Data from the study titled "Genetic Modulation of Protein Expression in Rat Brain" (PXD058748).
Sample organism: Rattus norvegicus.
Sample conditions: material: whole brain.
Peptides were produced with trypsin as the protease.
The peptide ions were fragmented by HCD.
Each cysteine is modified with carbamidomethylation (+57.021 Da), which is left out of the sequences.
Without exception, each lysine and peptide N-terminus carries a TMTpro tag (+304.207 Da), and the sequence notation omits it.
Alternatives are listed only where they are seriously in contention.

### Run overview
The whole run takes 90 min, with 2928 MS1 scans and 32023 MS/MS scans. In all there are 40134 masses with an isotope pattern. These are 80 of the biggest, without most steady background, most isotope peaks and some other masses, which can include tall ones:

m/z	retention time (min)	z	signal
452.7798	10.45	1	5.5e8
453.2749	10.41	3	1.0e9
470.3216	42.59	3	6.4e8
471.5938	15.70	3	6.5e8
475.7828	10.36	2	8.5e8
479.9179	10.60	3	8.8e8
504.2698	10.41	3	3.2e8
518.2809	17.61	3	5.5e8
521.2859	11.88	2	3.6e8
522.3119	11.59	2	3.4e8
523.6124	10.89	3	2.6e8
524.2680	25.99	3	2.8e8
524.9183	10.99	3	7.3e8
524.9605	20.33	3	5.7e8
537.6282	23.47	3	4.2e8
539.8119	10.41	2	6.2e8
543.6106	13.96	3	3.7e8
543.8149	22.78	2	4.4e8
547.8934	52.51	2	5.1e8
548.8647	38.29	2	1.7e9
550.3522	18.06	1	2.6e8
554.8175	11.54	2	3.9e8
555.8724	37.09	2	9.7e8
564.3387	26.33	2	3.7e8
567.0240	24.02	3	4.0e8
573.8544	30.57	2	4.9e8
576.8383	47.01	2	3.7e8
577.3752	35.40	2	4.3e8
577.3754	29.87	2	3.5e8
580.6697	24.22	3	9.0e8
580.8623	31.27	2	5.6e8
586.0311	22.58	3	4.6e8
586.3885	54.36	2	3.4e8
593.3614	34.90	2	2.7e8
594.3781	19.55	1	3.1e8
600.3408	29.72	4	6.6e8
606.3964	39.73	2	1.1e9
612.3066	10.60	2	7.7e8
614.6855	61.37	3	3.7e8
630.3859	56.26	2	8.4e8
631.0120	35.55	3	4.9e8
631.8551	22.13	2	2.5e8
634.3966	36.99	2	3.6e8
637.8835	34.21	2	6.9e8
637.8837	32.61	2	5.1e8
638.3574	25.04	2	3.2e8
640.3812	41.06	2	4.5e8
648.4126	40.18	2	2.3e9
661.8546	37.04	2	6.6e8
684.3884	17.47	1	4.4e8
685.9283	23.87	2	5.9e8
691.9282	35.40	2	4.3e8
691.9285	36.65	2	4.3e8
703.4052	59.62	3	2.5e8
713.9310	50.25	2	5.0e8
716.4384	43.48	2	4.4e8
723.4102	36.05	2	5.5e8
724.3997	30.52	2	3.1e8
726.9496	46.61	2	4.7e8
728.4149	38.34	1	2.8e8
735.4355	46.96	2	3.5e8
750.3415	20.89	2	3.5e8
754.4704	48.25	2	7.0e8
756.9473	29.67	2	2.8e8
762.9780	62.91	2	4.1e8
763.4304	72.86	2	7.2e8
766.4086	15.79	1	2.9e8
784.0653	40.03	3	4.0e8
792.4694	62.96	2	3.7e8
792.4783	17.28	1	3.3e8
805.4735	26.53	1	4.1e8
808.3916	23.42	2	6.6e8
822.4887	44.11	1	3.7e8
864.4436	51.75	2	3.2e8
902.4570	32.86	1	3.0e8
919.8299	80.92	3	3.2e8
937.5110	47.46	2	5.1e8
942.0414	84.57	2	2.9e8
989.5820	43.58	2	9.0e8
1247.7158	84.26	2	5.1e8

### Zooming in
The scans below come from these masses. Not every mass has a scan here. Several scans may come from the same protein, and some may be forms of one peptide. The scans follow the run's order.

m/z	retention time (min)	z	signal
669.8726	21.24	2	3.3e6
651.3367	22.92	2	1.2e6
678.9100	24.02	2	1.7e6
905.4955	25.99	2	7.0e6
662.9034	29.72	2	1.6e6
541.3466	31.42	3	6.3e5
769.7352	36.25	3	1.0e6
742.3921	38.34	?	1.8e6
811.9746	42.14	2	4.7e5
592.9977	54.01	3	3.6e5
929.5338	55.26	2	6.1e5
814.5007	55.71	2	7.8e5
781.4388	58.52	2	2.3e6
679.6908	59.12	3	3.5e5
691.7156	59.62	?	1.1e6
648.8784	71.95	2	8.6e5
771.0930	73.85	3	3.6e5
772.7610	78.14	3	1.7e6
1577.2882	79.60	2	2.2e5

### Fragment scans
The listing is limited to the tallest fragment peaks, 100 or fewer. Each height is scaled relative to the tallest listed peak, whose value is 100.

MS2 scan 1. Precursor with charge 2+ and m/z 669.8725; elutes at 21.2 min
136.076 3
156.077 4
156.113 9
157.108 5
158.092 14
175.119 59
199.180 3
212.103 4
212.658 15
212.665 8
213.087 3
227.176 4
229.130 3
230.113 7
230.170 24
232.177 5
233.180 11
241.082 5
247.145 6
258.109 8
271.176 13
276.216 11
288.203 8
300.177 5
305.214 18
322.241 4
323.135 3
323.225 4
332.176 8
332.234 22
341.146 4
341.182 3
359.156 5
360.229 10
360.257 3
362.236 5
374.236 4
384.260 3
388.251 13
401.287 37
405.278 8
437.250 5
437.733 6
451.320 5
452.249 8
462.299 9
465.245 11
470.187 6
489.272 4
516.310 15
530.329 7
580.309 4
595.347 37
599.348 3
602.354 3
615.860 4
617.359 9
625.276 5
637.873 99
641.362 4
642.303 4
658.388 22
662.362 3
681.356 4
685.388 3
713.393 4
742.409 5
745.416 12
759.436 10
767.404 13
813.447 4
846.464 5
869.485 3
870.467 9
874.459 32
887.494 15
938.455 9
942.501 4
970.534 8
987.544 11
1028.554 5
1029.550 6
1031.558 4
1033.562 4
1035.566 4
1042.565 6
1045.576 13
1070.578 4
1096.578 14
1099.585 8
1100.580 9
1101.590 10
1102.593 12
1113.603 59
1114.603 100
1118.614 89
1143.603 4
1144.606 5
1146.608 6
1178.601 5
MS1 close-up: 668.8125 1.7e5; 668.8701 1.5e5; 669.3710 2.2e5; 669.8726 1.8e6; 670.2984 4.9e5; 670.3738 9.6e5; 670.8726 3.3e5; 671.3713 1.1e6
Proposed peptide: M[Oxidation]QTQEILR
How sure: secure
From: Long-chain-fatty-acid--CoA ligase 6 (Acsl6, P33124)
Ion assignments: y1-H2O = 157.108 | y1-NH3 = 158.092 | y1 = 175.119 | y2-NH3 = 271.176 | y2 = 288.203 | cleaved tag = 305.214 | internal TQE-H2O = 341.146 | internal TQE = 359.156 | y3-NH3 = 384.260 | y3 = 401.287 | b1 = 452.249 | b2-CH4SO = 516.310 | y4 = 530.329 | b2 = 580.309 | b3-CH4SO = 617.359 | prec-CH4SO^2 = 637.873 | y5-NH3 = 641.362 | y5 = 658.388 | b3 = 681.356 | y6-NH3 = 742.409 | b4-CH4SO = 745.416 | y6 = 759.436 | y7-H2O = 869.485 | y7-NH3 = 870.467 | b5-CH4SO = 874.459 | y7 = 887.494 | b5 = 938.455 | b6-CH4SO = 987.544 | b7-H2O = 1146.608

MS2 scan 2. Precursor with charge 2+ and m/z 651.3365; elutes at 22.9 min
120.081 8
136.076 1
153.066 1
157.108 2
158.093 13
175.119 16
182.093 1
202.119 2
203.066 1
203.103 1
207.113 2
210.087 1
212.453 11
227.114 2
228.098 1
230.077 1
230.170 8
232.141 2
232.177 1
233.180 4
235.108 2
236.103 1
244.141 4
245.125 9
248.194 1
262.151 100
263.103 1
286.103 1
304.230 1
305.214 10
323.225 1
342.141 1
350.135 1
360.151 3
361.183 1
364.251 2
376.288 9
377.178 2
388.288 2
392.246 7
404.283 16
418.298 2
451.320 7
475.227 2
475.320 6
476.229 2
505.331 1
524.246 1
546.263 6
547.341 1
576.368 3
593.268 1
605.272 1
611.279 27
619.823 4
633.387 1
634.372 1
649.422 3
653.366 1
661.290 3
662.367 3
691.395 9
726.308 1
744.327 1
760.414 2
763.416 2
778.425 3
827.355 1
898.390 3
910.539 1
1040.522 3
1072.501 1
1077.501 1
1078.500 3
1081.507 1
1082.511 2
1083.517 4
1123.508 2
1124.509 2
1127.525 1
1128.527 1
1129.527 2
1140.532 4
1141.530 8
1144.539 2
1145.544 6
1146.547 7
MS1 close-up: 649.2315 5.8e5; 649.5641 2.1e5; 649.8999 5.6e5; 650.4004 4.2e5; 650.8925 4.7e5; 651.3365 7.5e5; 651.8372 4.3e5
Proposed peptide: VATDSFDSR
How sure: secure
From: WD repeat and FYVE domain-containing protein 3 (Wdfy3, A0A8I6A7K7)
Ion assignments: imm. F = 120.081 | y1-H2O = 157.108 | y1-NH3 = 158.093 | y1 = 175.119 | internal DS = 203.066 | internal SF-CO = 207.113 | internal SF = 235.108 | y2-H2O = 244.141 | y2-NH3 = 245.125 | y2 = 262.151 | internal FD = 263.103 | cleaved tag = 305.214 | internal DSF = 350.135 | y3-NH3 = 360.151 | a1 = 376.288 | y3 = 377.178 | b1 = 404.283 | b2 = 475.320 | y4 = 524.246 | b3 = 576.368 | y5-H2O = 593.268 | y5 = 611.279 | b4 = 691.395 | y6 = 726.308 | b5-H2O = 760.414 | b5 = 778.425 | y7 = 827.355 | y8 = 898.390 | b7 = 1040.522

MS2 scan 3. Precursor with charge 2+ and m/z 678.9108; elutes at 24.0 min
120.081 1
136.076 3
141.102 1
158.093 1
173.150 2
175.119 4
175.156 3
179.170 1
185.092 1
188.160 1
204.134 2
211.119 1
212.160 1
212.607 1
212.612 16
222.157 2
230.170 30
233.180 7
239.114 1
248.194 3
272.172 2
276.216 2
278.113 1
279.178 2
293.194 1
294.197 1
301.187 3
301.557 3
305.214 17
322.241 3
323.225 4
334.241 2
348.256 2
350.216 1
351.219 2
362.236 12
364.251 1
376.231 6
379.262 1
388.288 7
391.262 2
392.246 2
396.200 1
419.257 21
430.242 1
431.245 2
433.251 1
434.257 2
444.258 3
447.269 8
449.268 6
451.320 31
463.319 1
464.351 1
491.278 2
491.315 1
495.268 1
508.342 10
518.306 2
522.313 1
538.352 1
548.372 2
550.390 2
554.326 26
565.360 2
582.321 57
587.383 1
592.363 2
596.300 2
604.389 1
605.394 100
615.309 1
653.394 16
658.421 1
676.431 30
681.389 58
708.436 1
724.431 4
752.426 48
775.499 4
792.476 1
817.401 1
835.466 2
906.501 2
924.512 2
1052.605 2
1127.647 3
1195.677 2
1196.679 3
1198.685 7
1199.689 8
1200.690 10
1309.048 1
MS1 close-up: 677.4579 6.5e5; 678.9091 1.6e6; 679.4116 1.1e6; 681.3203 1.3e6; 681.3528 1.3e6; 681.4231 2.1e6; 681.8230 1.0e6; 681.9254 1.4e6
Proposed peptide: GGYVAPGK
How sure: secure
From: Anion exchange protein 3 (Slc4a3, P23348)
Ion assignments: imm. Y = 136.076 | cleaved tag = 305.214 | a1 = 334.241 | b1 = 362.236 | a2 = 391.262 | b2 = 419.257 | y1 = 451.320 | y2-NH3 = 491.315 | y2 = 508.342 | a3 = 554.326 | b3 = 582.321 | y3-H2O = 587.383 | y3 = 605.394 | a4 = 653.394 | y4-H2O = 658.421 | y4 = 676.431 | b4 = 681.389 | a5 = 724.431 | b5 = 752.426 | y5 = 775.499 | b7 = 906.501

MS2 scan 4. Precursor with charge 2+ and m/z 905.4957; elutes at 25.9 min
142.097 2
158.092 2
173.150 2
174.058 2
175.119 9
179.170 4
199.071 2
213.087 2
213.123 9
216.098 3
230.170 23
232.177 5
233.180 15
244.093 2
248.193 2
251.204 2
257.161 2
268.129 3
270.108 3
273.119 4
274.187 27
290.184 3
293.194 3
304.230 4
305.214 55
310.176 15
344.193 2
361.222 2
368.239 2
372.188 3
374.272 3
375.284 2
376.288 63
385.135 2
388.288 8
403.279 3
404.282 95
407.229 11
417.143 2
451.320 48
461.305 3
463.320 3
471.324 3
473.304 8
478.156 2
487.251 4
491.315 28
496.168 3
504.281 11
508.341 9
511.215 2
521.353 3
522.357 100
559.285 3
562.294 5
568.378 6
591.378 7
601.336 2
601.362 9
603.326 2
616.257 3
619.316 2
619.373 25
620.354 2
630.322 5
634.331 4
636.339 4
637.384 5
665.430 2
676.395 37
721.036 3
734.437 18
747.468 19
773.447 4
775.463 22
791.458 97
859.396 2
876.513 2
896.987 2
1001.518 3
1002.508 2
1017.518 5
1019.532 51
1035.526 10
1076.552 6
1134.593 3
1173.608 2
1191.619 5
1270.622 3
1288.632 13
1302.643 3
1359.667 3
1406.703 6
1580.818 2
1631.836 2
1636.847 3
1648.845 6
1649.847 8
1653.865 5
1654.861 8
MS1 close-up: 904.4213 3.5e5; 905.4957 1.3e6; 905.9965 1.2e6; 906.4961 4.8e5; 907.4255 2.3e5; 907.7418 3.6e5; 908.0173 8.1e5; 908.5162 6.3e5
Proposed peptide: VSQGVEDGPDAK
How sure: secure
From: SUMO-activating enzyme subunit 1 (Sae1, Q6AXQ0)
Ion assignments: internal PD = 213.087 | internal SQ = 216.098 | internal DGP = 270.108 | internal SQG = 273.119 | cleaved tag = 305.214 | internal SQGV = 372.188 | a1 = 376.288 | internal DGPD = 385.135 | b1 = 404.282 | y1 = 451.320 | a2 = 463.320 | b2-H2O = 473.304 | b2 = 491.315 | y2 = 522.357 | y8-NH3^2 = 559.285 | a3 = 591.378 | b3-H2O = 601.362 | b3 = 619.373 | y3-NH3 = 620.354 | y3 = 637.384 | b4 = 676.395 | y4 = 734.437 | a5 = 747.468 | y5-H2O = 773.447 | b5 = 775.463 | y5 = 791.458 | prec-NH3^2 = 896.987 | b7-H2O = 1001.518 | b7-NH3 = 1002.508 | y7-H2O = 1017.518 | b7 = 1019.532 | y7 = 1035.526 | b8 = 1076.552 | y8 = 1134.593 | b9 = 1173.608 | y9 = 1191.619 | b10-H2O = 1270.622 | b10 = 1288.632 | y10-NH3 = 1302.643 | b11 = 1359.667 | y11 = 1406.703

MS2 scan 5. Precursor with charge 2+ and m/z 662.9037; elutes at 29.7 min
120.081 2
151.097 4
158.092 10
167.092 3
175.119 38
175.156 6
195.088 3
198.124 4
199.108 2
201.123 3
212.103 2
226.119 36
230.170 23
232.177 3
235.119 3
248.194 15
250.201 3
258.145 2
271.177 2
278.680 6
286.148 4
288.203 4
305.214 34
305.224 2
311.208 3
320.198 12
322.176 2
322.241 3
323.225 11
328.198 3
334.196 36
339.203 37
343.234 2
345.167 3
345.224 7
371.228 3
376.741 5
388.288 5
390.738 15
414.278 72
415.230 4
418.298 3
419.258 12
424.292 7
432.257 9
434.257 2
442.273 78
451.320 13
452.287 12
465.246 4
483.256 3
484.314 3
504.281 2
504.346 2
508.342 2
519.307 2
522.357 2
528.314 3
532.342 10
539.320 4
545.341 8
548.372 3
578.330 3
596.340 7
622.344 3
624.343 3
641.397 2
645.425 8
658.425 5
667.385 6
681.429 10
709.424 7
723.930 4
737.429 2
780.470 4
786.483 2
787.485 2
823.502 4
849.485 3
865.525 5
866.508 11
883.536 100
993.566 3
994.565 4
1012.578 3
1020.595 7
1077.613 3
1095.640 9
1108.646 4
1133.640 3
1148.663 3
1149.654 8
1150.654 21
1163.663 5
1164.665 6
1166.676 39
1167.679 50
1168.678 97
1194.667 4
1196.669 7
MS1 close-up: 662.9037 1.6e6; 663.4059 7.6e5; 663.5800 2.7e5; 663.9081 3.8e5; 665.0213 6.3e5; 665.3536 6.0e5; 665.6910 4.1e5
Proposed peptide: HPQLLSGIR
How sure: secure
From: Adenosylhomocysteinase (Ahcy, P10760)
Ion assignments: y1-NH3 = 158.092 | y1 = 175.119 | internal LSG = 258.145 | y2-NH3 = 271.177 | y2 = 288.203 | cleaved tag = 305.214 | y3-NH3 = 328.198 | internal PQL = 339.203 | y3 = 345.224 | internal LLSG = 371.228 | b4^2 = 390.738 | a1 = 414.278 | y4-NH3 = 415.230 | y4 = 432.257 | b1 = 442.273 | internal PQLL = 452.287 | b7^2 = 519.307 | y5-NH3 = 528.314 | internal PQLLS = 539.320 | y5 = 545.341 | internal PQLLSG = 596.340 | y6-NH3 = 641.397 | y6 = 658.425 | b3 = 667.385 | b4 = 780.470 | y7 = 786.483 | y8-H2O = 865.525 | y8-NH3 = 866.508 | y8 = 883.536

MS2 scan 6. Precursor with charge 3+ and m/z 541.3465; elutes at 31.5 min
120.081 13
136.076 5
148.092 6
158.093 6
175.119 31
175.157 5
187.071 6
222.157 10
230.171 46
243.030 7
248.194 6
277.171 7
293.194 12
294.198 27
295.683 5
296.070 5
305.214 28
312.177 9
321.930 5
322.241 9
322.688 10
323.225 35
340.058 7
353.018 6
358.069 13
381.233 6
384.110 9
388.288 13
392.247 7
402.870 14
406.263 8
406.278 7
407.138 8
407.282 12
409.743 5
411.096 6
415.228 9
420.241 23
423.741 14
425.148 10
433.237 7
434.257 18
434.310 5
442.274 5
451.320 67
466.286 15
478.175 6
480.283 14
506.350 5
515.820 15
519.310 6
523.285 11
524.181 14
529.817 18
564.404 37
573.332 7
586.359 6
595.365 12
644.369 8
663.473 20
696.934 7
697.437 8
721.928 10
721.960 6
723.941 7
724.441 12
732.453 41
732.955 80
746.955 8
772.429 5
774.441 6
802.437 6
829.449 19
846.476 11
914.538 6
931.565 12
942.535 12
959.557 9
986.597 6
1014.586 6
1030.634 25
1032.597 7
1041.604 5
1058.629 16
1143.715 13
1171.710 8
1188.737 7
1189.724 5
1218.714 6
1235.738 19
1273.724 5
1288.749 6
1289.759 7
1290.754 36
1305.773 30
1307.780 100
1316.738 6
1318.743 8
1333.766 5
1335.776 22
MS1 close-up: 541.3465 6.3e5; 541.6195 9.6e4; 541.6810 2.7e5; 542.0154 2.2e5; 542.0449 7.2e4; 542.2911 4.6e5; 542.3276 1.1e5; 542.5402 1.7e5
Proposed peptide: ERAQGIVLK
How sure: secure
From: Actin-related protein 2/3 complex subunit 5-like protein (Arpc5l, A1L108)
Ion assignments: b2^2 = 295.683 | cleaved tag = 305.214 | b3-NH3^2 = 322.688 | a1 = 406.263 | b5-NH3^2 = 415.228 | b5^2 = 423.741 | b1 = 434.257 | y1 = 451.320 | b6^2 = 480.283 | b7^2 = 529.817 | y2 = 564.404 | b2-NH3 = 573.332 | b8^2 = 586.359 | b3-NH3 = 644.369 | y3 = 663.473 | b4-NH3 = 772.429 | b5-NH3 = 829.449 | b5 = 846.476 | a6 = 931.565 | b6-NH3 = 942.535 | b6 = 959.557 | a7 = 1030.634 | b7-NH3 = 1041.604 | b7 = 1058.629 | a8 = 1143.715 | b8 = 1171.710

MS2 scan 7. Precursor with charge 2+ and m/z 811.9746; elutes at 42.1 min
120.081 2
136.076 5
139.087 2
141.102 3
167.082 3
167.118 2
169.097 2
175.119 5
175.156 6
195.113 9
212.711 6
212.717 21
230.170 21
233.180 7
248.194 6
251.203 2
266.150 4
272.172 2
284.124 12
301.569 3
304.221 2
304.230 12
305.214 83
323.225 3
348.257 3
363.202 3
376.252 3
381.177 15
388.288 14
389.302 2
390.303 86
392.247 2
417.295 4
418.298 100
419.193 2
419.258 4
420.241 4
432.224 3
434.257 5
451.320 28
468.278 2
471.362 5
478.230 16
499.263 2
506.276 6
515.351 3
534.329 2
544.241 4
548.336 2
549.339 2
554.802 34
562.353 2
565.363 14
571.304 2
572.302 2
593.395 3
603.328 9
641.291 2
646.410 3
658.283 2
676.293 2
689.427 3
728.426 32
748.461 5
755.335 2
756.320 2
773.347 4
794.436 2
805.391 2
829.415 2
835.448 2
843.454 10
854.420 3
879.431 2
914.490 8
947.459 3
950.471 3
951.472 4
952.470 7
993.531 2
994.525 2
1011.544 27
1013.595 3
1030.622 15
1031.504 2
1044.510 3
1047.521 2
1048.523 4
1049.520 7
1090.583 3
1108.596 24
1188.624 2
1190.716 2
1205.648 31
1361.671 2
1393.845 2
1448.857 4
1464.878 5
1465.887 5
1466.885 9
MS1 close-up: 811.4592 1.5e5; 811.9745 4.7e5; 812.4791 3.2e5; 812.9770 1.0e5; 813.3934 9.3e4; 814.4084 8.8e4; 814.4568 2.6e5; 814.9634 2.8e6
Proposed peptide: LPPPADYNK
How sure: secure
From: FMR1 autosomal homolog 2 (Fxr2, A0A8J8YNR6)
Ion assignments: imm. Y = 136.076 | internal PA-CO = 141.102 | internal PP-CO = 167.118 | internal PA = 169.097 | internal PP = 195.113 | internal PPA = 266.150 | internal PAD = 284.124 | cleaved tag = 305.214 | internal PPPA = 363.202 | internal PPAD = 381.177 | a1 = 390.303 | b1 = 418.298 | y1 = 451.320 | internal PPPAD = 478.230 | y6^2 = 506.276 | b2 = 515.351 | internal PPADY = 544.241 | y2-NH3 = 548.336 | y7^2 = 554.802 | y2 = 565.363 | y8^2 = 603.328 | internal PPPADY = 641.291 | internal PPADYN = 658.283 | y3 = 728.426 | y4 = 843.454 | y5 = 914.490 | y6-H2O = 993.531 | y6-NH3 = 994.525 | y6 = 1011.544 | y7-H2O = 1090.583 | y7 = 1108.596 | y8-NH3 = 1188.624 | y8 = 1205.648

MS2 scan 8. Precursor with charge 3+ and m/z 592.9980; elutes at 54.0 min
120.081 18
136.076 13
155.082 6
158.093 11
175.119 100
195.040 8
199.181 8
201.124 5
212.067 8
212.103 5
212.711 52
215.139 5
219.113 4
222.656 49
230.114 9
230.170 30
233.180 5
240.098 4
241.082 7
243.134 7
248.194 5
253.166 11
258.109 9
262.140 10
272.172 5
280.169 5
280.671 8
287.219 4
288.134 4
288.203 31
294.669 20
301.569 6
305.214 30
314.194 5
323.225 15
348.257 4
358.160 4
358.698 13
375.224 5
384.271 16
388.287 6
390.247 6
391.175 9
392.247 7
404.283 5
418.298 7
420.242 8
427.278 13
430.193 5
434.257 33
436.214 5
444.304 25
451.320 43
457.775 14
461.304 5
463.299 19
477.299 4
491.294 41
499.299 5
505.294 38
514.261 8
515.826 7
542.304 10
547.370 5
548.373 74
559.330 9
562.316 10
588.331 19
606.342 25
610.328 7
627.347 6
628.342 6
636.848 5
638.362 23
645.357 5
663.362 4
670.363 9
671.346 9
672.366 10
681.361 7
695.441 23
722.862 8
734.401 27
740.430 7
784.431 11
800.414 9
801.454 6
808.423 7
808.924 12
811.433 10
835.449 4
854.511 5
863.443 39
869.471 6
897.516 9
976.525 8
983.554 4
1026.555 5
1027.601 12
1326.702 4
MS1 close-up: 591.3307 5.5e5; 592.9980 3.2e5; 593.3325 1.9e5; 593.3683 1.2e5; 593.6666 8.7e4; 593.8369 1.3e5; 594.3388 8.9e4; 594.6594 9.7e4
Proposed peptide: EATQELIEDLRR
How sure: secure
From: Rab11 family-interacting protein 4 (Rab11fip4, D3ZHE5)
Ion assignments: y1-NH3 = 158.093 | y1 = 175.119 | y3^2 = 222.656 | y4^2 = 280.169 | cleaved tag = 305.214 | y2-NH3 = 314.194 | internal IED = 358.160 | y3-NH3 = 427.278 | internal ATQE = 430.193 | b1 = 434.257 | y3 = 444.304 | y7^2 = 457.775 | a2 = 477.299 | b2 = 505.294 | internal EDLR = 514.261 | y4-NH3 = 542.304 | y4 = 559.330 | b3-H2O = 588.331 | b3 = 606.342 | y10^2 = 636.848 | y11-H2O^2 = 663.362 | y5-H2O = 670.363 | y5-NH3 = 671.346 | y11^2 = 672.366 | b4 = 734.401 | y6-NH3 = 784.431 | y6 = 801.454 | a5 = 835.449 | b5 = 863.443 | y7-NH3 = 897.516 | b6 = 976.525 | y8-NH3 = 1026.555 | y11-NH3 = 1326.702

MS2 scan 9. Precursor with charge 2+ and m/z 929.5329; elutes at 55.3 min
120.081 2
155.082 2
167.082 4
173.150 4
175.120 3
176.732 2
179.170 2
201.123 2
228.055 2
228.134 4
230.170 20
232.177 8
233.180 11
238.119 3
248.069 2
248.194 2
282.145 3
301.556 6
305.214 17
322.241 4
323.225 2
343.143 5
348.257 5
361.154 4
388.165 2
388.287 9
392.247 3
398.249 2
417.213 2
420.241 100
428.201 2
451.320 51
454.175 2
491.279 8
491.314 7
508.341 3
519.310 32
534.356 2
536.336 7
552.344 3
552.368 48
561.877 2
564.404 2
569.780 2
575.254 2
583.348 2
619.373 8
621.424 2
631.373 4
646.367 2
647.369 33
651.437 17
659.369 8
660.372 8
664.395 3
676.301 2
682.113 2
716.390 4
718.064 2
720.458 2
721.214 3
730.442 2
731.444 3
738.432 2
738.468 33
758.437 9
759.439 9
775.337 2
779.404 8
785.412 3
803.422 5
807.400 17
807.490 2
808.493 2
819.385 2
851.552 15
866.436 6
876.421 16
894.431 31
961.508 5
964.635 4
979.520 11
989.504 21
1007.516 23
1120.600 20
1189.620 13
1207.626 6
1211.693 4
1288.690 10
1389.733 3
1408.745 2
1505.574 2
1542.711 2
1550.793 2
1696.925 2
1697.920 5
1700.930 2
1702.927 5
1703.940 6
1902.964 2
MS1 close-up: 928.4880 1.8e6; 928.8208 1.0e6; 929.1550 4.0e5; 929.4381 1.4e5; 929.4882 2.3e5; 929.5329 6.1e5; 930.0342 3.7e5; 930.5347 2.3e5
Proposed peptide: DVQCSIISVTK
How sure: secure
From: S-adenosylmethionine decarboxylase proenzyme (Amd1, P17708)
Ion assignments: internal SI = 201.123 | internal VQ = 228.134 | internal CS = 248.069 | cleaved tag = 305.214 | internal CSI-H2O = 343.143 | internal CSI = 361.154 | internal VQC = 388.165 | a1 = 392.247 | b1 = 420.241 | y1 = 451.320 | a2 = 491.314 | b2 = 519.310 | y2-H2O = 534.356 | y2 = 552.368 | a3 = 619.373 | b3 = 647.369 | y3 = 651.437 | y4-H2O = 720.458 | y4 = 738.468 | a4 = 779.404 | b4 = 807.400 | y5 = 851.552 | a5 = 866.436 | b5-H2O = 876.421 | b5 = 894.431 | y6 = 964.635 | a6 = 979.520 | b6-H2O = 989.504 | b6 = 1007.516 | b7 = 1120.600 | b8-H2O = 1189.620 | b8 = 1207.626 | y8 = 1211.693 | b9-H2O = 1288.690 | b10-H2O = 1389.733

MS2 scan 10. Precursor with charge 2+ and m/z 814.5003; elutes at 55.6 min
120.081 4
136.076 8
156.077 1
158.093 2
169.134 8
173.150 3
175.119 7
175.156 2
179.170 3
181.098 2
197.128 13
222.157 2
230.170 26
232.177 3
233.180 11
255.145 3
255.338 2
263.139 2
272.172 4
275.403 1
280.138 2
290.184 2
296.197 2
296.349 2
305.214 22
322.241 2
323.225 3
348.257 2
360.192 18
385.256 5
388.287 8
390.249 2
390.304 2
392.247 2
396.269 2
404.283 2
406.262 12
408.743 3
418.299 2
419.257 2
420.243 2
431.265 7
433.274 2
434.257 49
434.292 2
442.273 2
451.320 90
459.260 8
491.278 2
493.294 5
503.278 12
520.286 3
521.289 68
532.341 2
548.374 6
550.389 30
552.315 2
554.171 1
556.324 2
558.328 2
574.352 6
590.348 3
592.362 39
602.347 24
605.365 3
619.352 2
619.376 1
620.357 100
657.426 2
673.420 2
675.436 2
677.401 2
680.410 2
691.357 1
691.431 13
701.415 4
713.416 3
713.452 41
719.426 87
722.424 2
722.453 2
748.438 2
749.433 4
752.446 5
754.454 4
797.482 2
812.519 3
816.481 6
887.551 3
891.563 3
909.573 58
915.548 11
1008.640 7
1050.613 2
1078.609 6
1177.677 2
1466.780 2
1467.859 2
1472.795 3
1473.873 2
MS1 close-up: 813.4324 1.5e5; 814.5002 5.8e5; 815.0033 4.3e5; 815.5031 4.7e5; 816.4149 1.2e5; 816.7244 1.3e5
Proposed peptide: ESVVPVYVK
How sure: secure
From: FAT atypical cadherin 1 (Fat1, A0A8I6AQL3)
Ion assignments: imm. Y = 136.076 | internal VP-CO = 169.134 | internal VP = 197.128 | internal VY = 263.139 | internal VVP = 296.197 | cleaved tag = 305.214 | internal PVY = 360.192 | a1 = 406.262 | b1 = 434.257 | y1-NH3 = 434.292 | y1 = 451.320 | internal VPVY = 459.260 | a2 = 493.294 | b2-H2O = 503.278 | b2 = 521.289 | y2 = 550.389 | a3 = 592.362 | b3-H2O = 602.347 | b3 = 620.357 | a4 = 691.431 | b4-H2O = 701.415 | y3 = 713.452 | b4 = 719.426 | y4 = 812.519 | b5 = 816.481 | a6 = 887.551 | y5 = 909.573 | b6 = 915.548 | y6 = 1008.640 | a7 = 1050.613 | b7 = 1078.609 | b8 = 1177.677

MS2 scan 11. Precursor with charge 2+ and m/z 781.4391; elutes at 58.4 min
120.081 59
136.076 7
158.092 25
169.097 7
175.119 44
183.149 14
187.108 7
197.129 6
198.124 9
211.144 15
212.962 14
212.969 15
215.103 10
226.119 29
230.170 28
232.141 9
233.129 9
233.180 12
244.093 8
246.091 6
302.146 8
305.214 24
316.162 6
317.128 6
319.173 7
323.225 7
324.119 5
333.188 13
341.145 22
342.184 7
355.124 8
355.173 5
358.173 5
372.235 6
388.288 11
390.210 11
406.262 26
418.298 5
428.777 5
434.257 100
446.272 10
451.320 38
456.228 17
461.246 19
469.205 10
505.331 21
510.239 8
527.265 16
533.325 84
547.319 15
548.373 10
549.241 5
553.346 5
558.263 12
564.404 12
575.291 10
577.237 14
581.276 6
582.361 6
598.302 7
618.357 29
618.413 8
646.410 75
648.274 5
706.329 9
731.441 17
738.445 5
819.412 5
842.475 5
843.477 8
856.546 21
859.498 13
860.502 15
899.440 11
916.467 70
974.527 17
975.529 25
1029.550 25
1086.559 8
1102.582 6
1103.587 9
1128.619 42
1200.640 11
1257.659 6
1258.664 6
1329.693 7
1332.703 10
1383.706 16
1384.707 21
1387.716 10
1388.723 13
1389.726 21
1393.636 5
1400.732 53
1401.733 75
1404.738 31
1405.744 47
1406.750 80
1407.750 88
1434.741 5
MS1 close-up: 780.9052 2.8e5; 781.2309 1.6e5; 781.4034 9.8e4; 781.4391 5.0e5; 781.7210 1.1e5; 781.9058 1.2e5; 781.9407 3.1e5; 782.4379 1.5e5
Proposed peptide: EVLPLMNAAGSR
How sure: secure
From: NLR family member X1 (Nlrx1, Q5FVQ8)
Ion assignments: y1-NH3 = 158.092 | y1 = 175.119 | y3-NH3 = 302.146 | cleaved tag = 305.214 | internal MNA = 317.128 | y3 = 319.173 | internal PLM = 342.184 | y4 = 390.210 | a1 = 406.262 | b1 = 434.257 | internal PLMN = 456.228 | y5 = 461.246 | a2 = 505.331 | internal PLMNA = 527.265 | b2 = 533.325 | y6-NH3 = 558.263 | y6 = 575.291 | internal PLMNAA = 598.302 | a3 = 618.413 | b3 = 646.410 | y7 = 706.329 | y8 = 819.412 | b5 = 856.546 | y9-NH3 = 899.440 | y9 = 916.467 | y10 = 1029.550 | y11 = 1128.619

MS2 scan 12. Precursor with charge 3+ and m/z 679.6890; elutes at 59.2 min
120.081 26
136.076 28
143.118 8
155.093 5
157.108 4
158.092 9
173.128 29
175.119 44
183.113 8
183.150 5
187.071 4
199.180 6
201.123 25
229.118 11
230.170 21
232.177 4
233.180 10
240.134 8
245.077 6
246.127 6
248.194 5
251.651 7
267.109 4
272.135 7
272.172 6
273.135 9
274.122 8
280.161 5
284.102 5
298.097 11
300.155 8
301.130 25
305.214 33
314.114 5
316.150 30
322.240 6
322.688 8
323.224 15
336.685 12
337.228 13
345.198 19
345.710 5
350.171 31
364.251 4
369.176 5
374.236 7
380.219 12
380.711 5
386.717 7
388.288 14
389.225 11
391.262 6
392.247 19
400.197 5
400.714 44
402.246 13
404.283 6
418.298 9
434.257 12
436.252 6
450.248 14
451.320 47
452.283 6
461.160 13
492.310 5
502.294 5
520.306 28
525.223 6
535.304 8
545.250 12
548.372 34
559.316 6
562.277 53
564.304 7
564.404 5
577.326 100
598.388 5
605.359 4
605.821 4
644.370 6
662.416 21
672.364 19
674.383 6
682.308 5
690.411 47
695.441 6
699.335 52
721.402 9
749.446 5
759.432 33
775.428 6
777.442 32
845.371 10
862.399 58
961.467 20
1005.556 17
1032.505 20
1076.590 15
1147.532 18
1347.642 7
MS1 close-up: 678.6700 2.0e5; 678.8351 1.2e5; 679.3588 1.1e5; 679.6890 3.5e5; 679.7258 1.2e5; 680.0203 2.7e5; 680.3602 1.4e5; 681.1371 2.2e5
Proposed peptide: SQGLSLDAVYHCLNR
How sure: secure
From: WD repeat and FYVE domain-containing protein 3 (Wdfy3, A0A8I6A7K7)
Ion assignments: imm. Y = 136.076 | y1-H2O = 157.108 | y1-NH3 = 158.092 | internal LS-CO = 173.128 | y1 = 175.119 | internal LS-H2O = 183.113 | internal DA = 187.071 | internal LS = 201.123 | internal LD = 229.118 | internal CL-CO = 246.127 | y2-NH3 = 272.135 | internal YH-CO = 273.135 | internal CL = 274.122 | internal HC = 298.097 | internal LDA = 300.155 | internal YH = 301.130 | cleaved tag = 305.214 | internal SLD = 316.150 | y5^2 = 350.171 | a1 = 364.251 | b1 = 392.247 | internal VYH = 400.197 | y3 = 402.246 | internal YHC = 461.160 | a2 = 492.310 | b2-H2O = 502.294 | b2 = 520.306 | internal HCLN = 525.223 | y4-NH3 = 545.250 | b3-H2O = 559.316 | y4 = 562.277 | b3 = 577.326 | a4 = 662.416 | y5-NH3 = 682.308 | b4 = 690.411 | y5 = 699.335 | a5 = 749.446 | b5-H2O = 759.432 | b5 = 777.442 | y6-NH3 = 845.371 | y6 = 862.399 | y7 = 961.467 | b7 = 1005.556 | y8 = 1032.505 | b8 = 1076.590 | y9 = 1147.532 | y11 = 1347.642

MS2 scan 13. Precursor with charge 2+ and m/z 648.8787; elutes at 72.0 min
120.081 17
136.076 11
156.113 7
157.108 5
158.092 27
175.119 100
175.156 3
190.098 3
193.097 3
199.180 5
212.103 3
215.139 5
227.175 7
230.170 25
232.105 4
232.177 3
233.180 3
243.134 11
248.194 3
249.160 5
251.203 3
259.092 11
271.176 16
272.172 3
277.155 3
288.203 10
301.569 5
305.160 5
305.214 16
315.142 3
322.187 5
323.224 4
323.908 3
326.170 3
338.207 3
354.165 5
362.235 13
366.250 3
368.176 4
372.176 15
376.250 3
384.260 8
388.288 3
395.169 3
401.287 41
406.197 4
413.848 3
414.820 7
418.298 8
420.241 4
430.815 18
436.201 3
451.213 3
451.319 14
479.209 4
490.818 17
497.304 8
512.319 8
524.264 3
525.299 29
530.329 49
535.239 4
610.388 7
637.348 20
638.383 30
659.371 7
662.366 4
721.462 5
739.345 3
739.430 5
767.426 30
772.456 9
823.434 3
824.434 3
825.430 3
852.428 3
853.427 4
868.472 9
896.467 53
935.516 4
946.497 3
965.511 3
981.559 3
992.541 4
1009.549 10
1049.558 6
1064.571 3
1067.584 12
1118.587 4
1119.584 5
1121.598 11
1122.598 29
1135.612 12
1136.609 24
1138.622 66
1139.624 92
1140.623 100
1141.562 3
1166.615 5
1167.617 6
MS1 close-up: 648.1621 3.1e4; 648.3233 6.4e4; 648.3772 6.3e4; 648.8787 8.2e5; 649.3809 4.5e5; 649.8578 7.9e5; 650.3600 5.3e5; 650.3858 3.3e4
Proposed peptide: GYLEELLR
How sure: secure
From: RUN domain-containing protein 3B (Rundc3b, Q3B7K9)
Ion assignments: imm. Y = 136.076 | y1-H2O = 157.108 | y1-NH3 = 158.092 | y1 = 175.119 | y2-NH3 = 271.176 | y2 = 288.203 | cleaved tag = 305.214 | internal LEE-H2O = 354.165 | b1 = 362.235 | internal LEE = 372.176 | y3-NH3 = 384.260 | y3 = 401.287 | internal YLE = 406.197 | a2 = 497.304 | y4-H2O = 512.319 | b2 = 525.299 | y4 = 530.329 | internal YLEE = 535.239 | a3 = 610.388 | b3 = 638.383 | y5 = 659.371 | a4 = 739.430 | b4 = 767.426 | y6 = 772.456 | a5 = 868.472 | b5 = 896.467 | y7 = 935.516 | a6 = 981.559 | b6 = 1009.549

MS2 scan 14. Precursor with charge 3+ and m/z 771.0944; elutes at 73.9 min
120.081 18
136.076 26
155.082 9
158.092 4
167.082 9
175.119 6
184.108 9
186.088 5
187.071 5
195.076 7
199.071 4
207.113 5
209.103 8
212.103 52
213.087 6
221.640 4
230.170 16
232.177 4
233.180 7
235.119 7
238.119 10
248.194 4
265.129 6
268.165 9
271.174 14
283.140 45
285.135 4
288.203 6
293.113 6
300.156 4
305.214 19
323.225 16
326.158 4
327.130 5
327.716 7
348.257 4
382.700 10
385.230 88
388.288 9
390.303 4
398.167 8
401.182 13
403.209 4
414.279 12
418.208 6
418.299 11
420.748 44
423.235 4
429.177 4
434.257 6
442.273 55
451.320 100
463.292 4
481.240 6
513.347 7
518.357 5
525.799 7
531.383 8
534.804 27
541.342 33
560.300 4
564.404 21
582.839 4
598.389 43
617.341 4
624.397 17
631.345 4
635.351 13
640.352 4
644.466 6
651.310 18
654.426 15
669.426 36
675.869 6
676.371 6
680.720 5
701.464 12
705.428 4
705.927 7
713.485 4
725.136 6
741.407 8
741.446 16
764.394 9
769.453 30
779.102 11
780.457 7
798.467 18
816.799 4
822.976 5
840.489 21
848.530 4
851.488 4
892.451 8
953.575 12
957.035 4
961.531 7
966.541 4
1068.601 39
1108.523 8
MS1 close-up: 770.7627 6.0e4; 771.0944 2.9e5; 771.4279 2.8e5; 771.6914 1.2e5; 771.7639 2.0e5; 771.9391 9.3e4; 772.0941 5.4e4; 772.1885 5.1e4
Proposed peptide: HVLDALDPNAYEAFK
How sure: secure
From: DNA ligase (Lig3, A6HHE1)
Ion assignments: imm. F = 120.081 | imm. Y = 136.076 | internal NA-CO = 158.092 | internal PN-CO = 184.108 | internal NA = 186.088 | internal DA = 187.071 | internal PN = 212.103 | internal DP = 213.087 | b1^2 = 221.640 | b2^2 = 271.174 | internal PNA = 283.140 | internal YE = 293.113 | internal LDA = 300.156 | cleaved tag = 305.214 | internal DPN = 327.130 | b3^2 = 327.716 | b4^2 = 385.230 | internal DPNA = 398.167 | a1 = 414.279 | b5^2 = 420.748 | b1 = 442.273 | y1 = 451.320 | a2 = 513.347 | b7-H2O^2 = 525.799 | b7^2 = 534.804 | b2 = 541.342 | y2 = 598.389 | b9-H2O^2 = 631.345 | b9^2 = 640.352 | b3 = 654.426 | y3 = 669.426 | b10^2 = 675.869 | b10^2 isotope = 676.371 | b4 = 769.453 | y4-H2O = 780.457 | y4 = 798.467 | b5 = 840.489 | b6 = 953.575 | y5 = 961.531 | b7 = 1068.601

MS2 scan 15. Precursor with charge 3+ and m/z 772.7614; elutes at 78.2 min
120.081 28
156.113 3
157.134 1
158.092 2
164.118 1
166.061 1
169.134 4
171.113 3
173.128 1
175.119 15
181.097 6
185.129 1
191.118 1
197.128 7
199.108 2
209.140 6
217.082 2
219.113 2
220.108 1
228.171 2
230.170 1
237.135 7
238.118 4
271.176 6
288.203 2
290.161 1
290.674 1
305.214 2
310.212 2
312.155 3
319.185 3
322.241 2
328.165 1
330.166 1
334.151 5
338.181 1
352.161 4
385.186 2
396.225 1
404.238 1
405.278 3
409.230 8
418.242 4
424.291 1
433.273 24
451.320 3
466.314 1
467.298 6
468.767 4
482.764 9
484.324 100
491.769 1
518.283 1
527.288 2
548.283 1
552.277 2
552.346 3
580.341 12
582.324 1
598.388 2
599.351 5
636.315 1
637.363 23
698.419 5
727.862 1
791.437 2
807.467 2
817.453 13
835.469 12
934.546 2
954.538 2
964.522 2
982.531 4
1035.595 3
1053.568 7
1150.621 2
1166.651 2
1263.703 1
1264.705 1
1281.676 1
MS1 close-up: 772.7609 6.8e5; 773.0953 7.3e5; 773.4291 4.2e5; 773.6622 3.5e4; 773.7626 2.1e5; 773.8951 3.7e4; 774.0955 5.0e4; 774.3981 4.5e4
Proposed peptide: QFGPTFALDTVHVDPVIR
How sure: secure
From: NLR family member X1 (Nlrx1, Q5FVQ8)
Ion assignments: imm. F = 120.081 | internal AL-CO = 157.134 | y1-NH3 = 158.092 | internal PV-CO = 169.134 | internal PT-CO = 171.113 | y1 = 175.119 | internal PT-H2O = 181.097 | internal AL = 185.129 | internal FA-CO = 191.118 | internal PV = 197.128 | internal PT = 199.108 | internal VH-CO = 209.140 | internal DT = 217.082 | internal FA = 219.113 | internal VH = 237.135 | y2-NH3 = 271.176 | y2 = 288.203 | cleaved tag = 305.214 | internal PVI = 310.212 | internal VDP = 312.155 | internal LDT = 330.166 | internal TVH = 338.181 | internal HVD = 352.161 | a1 = 405.278 | y7^2 = 418.242 | b1 = 433.273 | y4-H2O = 466.314 | y4-NH3 = 467.298 | y4 = 484.324 | a2 = 552.346 | b2 = 580.341 | y5-NH3 = 582.324 | y5 = 599.351 | b3 = 637.363 | y6 = 698.419 | a5 = 807.467 | b5-H2O = 817.453 | b5 = 835.469 | y8 = 934.546 | a6 = 954.538 | b6-H2O = 964.522 | b6 = 982.531 | y9 = 1035.595 | b7 = 1053.568 | y10 = 1150.621 | b8 = 1166.651 | y11 = 1263.703 | y11 isotope = 1264.705 | b9 = 1281.676

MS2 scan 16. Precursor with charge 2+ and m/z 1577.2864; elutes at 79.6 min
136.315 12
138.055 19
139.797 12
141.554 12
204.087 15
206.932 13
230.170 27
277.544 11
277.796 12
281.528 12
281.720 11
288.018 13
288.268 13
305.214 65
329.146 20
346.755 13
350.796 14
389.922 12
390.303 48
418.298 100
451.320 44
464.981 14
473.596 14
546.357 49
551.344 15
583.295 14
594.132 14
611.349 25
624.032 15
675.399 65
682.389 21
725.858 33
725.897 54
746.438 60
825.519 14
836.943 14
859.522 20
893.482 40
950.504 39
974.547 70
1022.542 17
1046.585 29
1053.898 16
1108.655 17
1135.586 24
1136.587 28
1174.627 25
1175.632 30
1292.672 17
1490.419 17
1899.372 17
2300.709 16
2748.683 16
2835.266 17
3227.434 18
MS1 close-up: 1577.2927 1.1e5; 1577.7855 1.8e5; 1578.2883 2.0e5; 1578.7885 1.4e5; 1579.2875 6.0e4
Proposed peptide: LQEALDAEMLEDEAGVGGAGPGGACK
How sure: secure
From: Heterogeneous nuclear ribonucleoprotein U-like protein 2 (Hnrnpul2, A6HZV0)
Ion assignments: cleaved tag = 305.214 | internal QEA = 329.146 | a1 = 390.303 | b1 = 418.298 | y1 = 451.320 | b2 = 546.357 | y2 = 611.349 | b3 = 675.399 | y3 = 682.389 | b4 = 746.438 | b5 = 859.522 | y6 = 893.482 | y7 = 950.504 | b6 = 974.547 | y10 = 1135.586 | y10 isotope = 1136.587 | b8 = 1174.627 | b8 isotope = 1175.632

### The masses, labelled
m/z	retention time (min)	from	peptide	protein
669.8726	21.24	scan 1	M[Oxidation]QTQEILR	Acsl6
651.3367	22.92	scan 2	VATDSFDSR	Wdfy3
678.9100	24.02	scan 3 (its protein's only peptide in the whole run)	GGYVAPGK	Slc4a3 (rests on one peptide)
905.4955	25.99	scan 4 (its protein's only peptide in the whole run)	VSQGVEDGPDAK	Sae1 (rests on one peptide)
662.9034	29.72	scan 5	HPQLLSGIR	Ahcy
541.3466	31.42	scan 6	ERAQGIVLK	Arpc5l
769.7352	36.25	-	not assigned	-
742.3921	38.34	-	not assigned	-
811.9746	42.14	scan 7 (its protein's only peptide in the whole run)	LPPPADYNK	Fxr2 (rests on one peptide)
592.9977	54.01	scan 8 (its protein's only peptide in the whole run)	EATQELIEDLRR	Rab11fip4 (rests on one peptide)
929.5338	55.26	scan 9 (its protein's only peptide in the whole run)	DVQCSIISVTK	Amd1 (rests on one peptide)
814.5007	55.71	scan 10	ESVVPVYVK	Fat1
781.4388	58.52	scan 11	EVLPLMNAAGSR	Nlrx1
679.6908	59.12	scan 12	SQGLSLDAVYHCLNR	Wdfy3
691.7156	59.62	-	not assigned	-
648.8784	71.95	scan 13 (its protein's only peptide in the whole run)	GYLEELLR	Rundc3b (rests on one peptide)
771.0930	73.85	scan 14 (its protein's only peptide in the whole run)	HVLDALDPNAYEAFK	Lig3 (rests on one peptide)
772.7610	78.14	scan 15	QFGPTFALDTVHVDPVIR	Nlrx1
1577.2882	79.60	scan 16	LQEALDAEMLEDEAGVGGAGPGGACK	Hnrnpul2

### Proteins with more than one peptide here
- Scans 2 and 12: 2 peptides of WD repeat and FYVE domain-containing protein 3 (Wdfy3, A0A8I6A7K7). These scans cover residues 775-783 and 2083-2097 of its 3525 residues.
- Scans 11 and 15: 2 peptides of NLR family member X1 (Nlrx1, Q5FVQ8). These scans cover residues 97-114 and 223-234 of its 973 residues.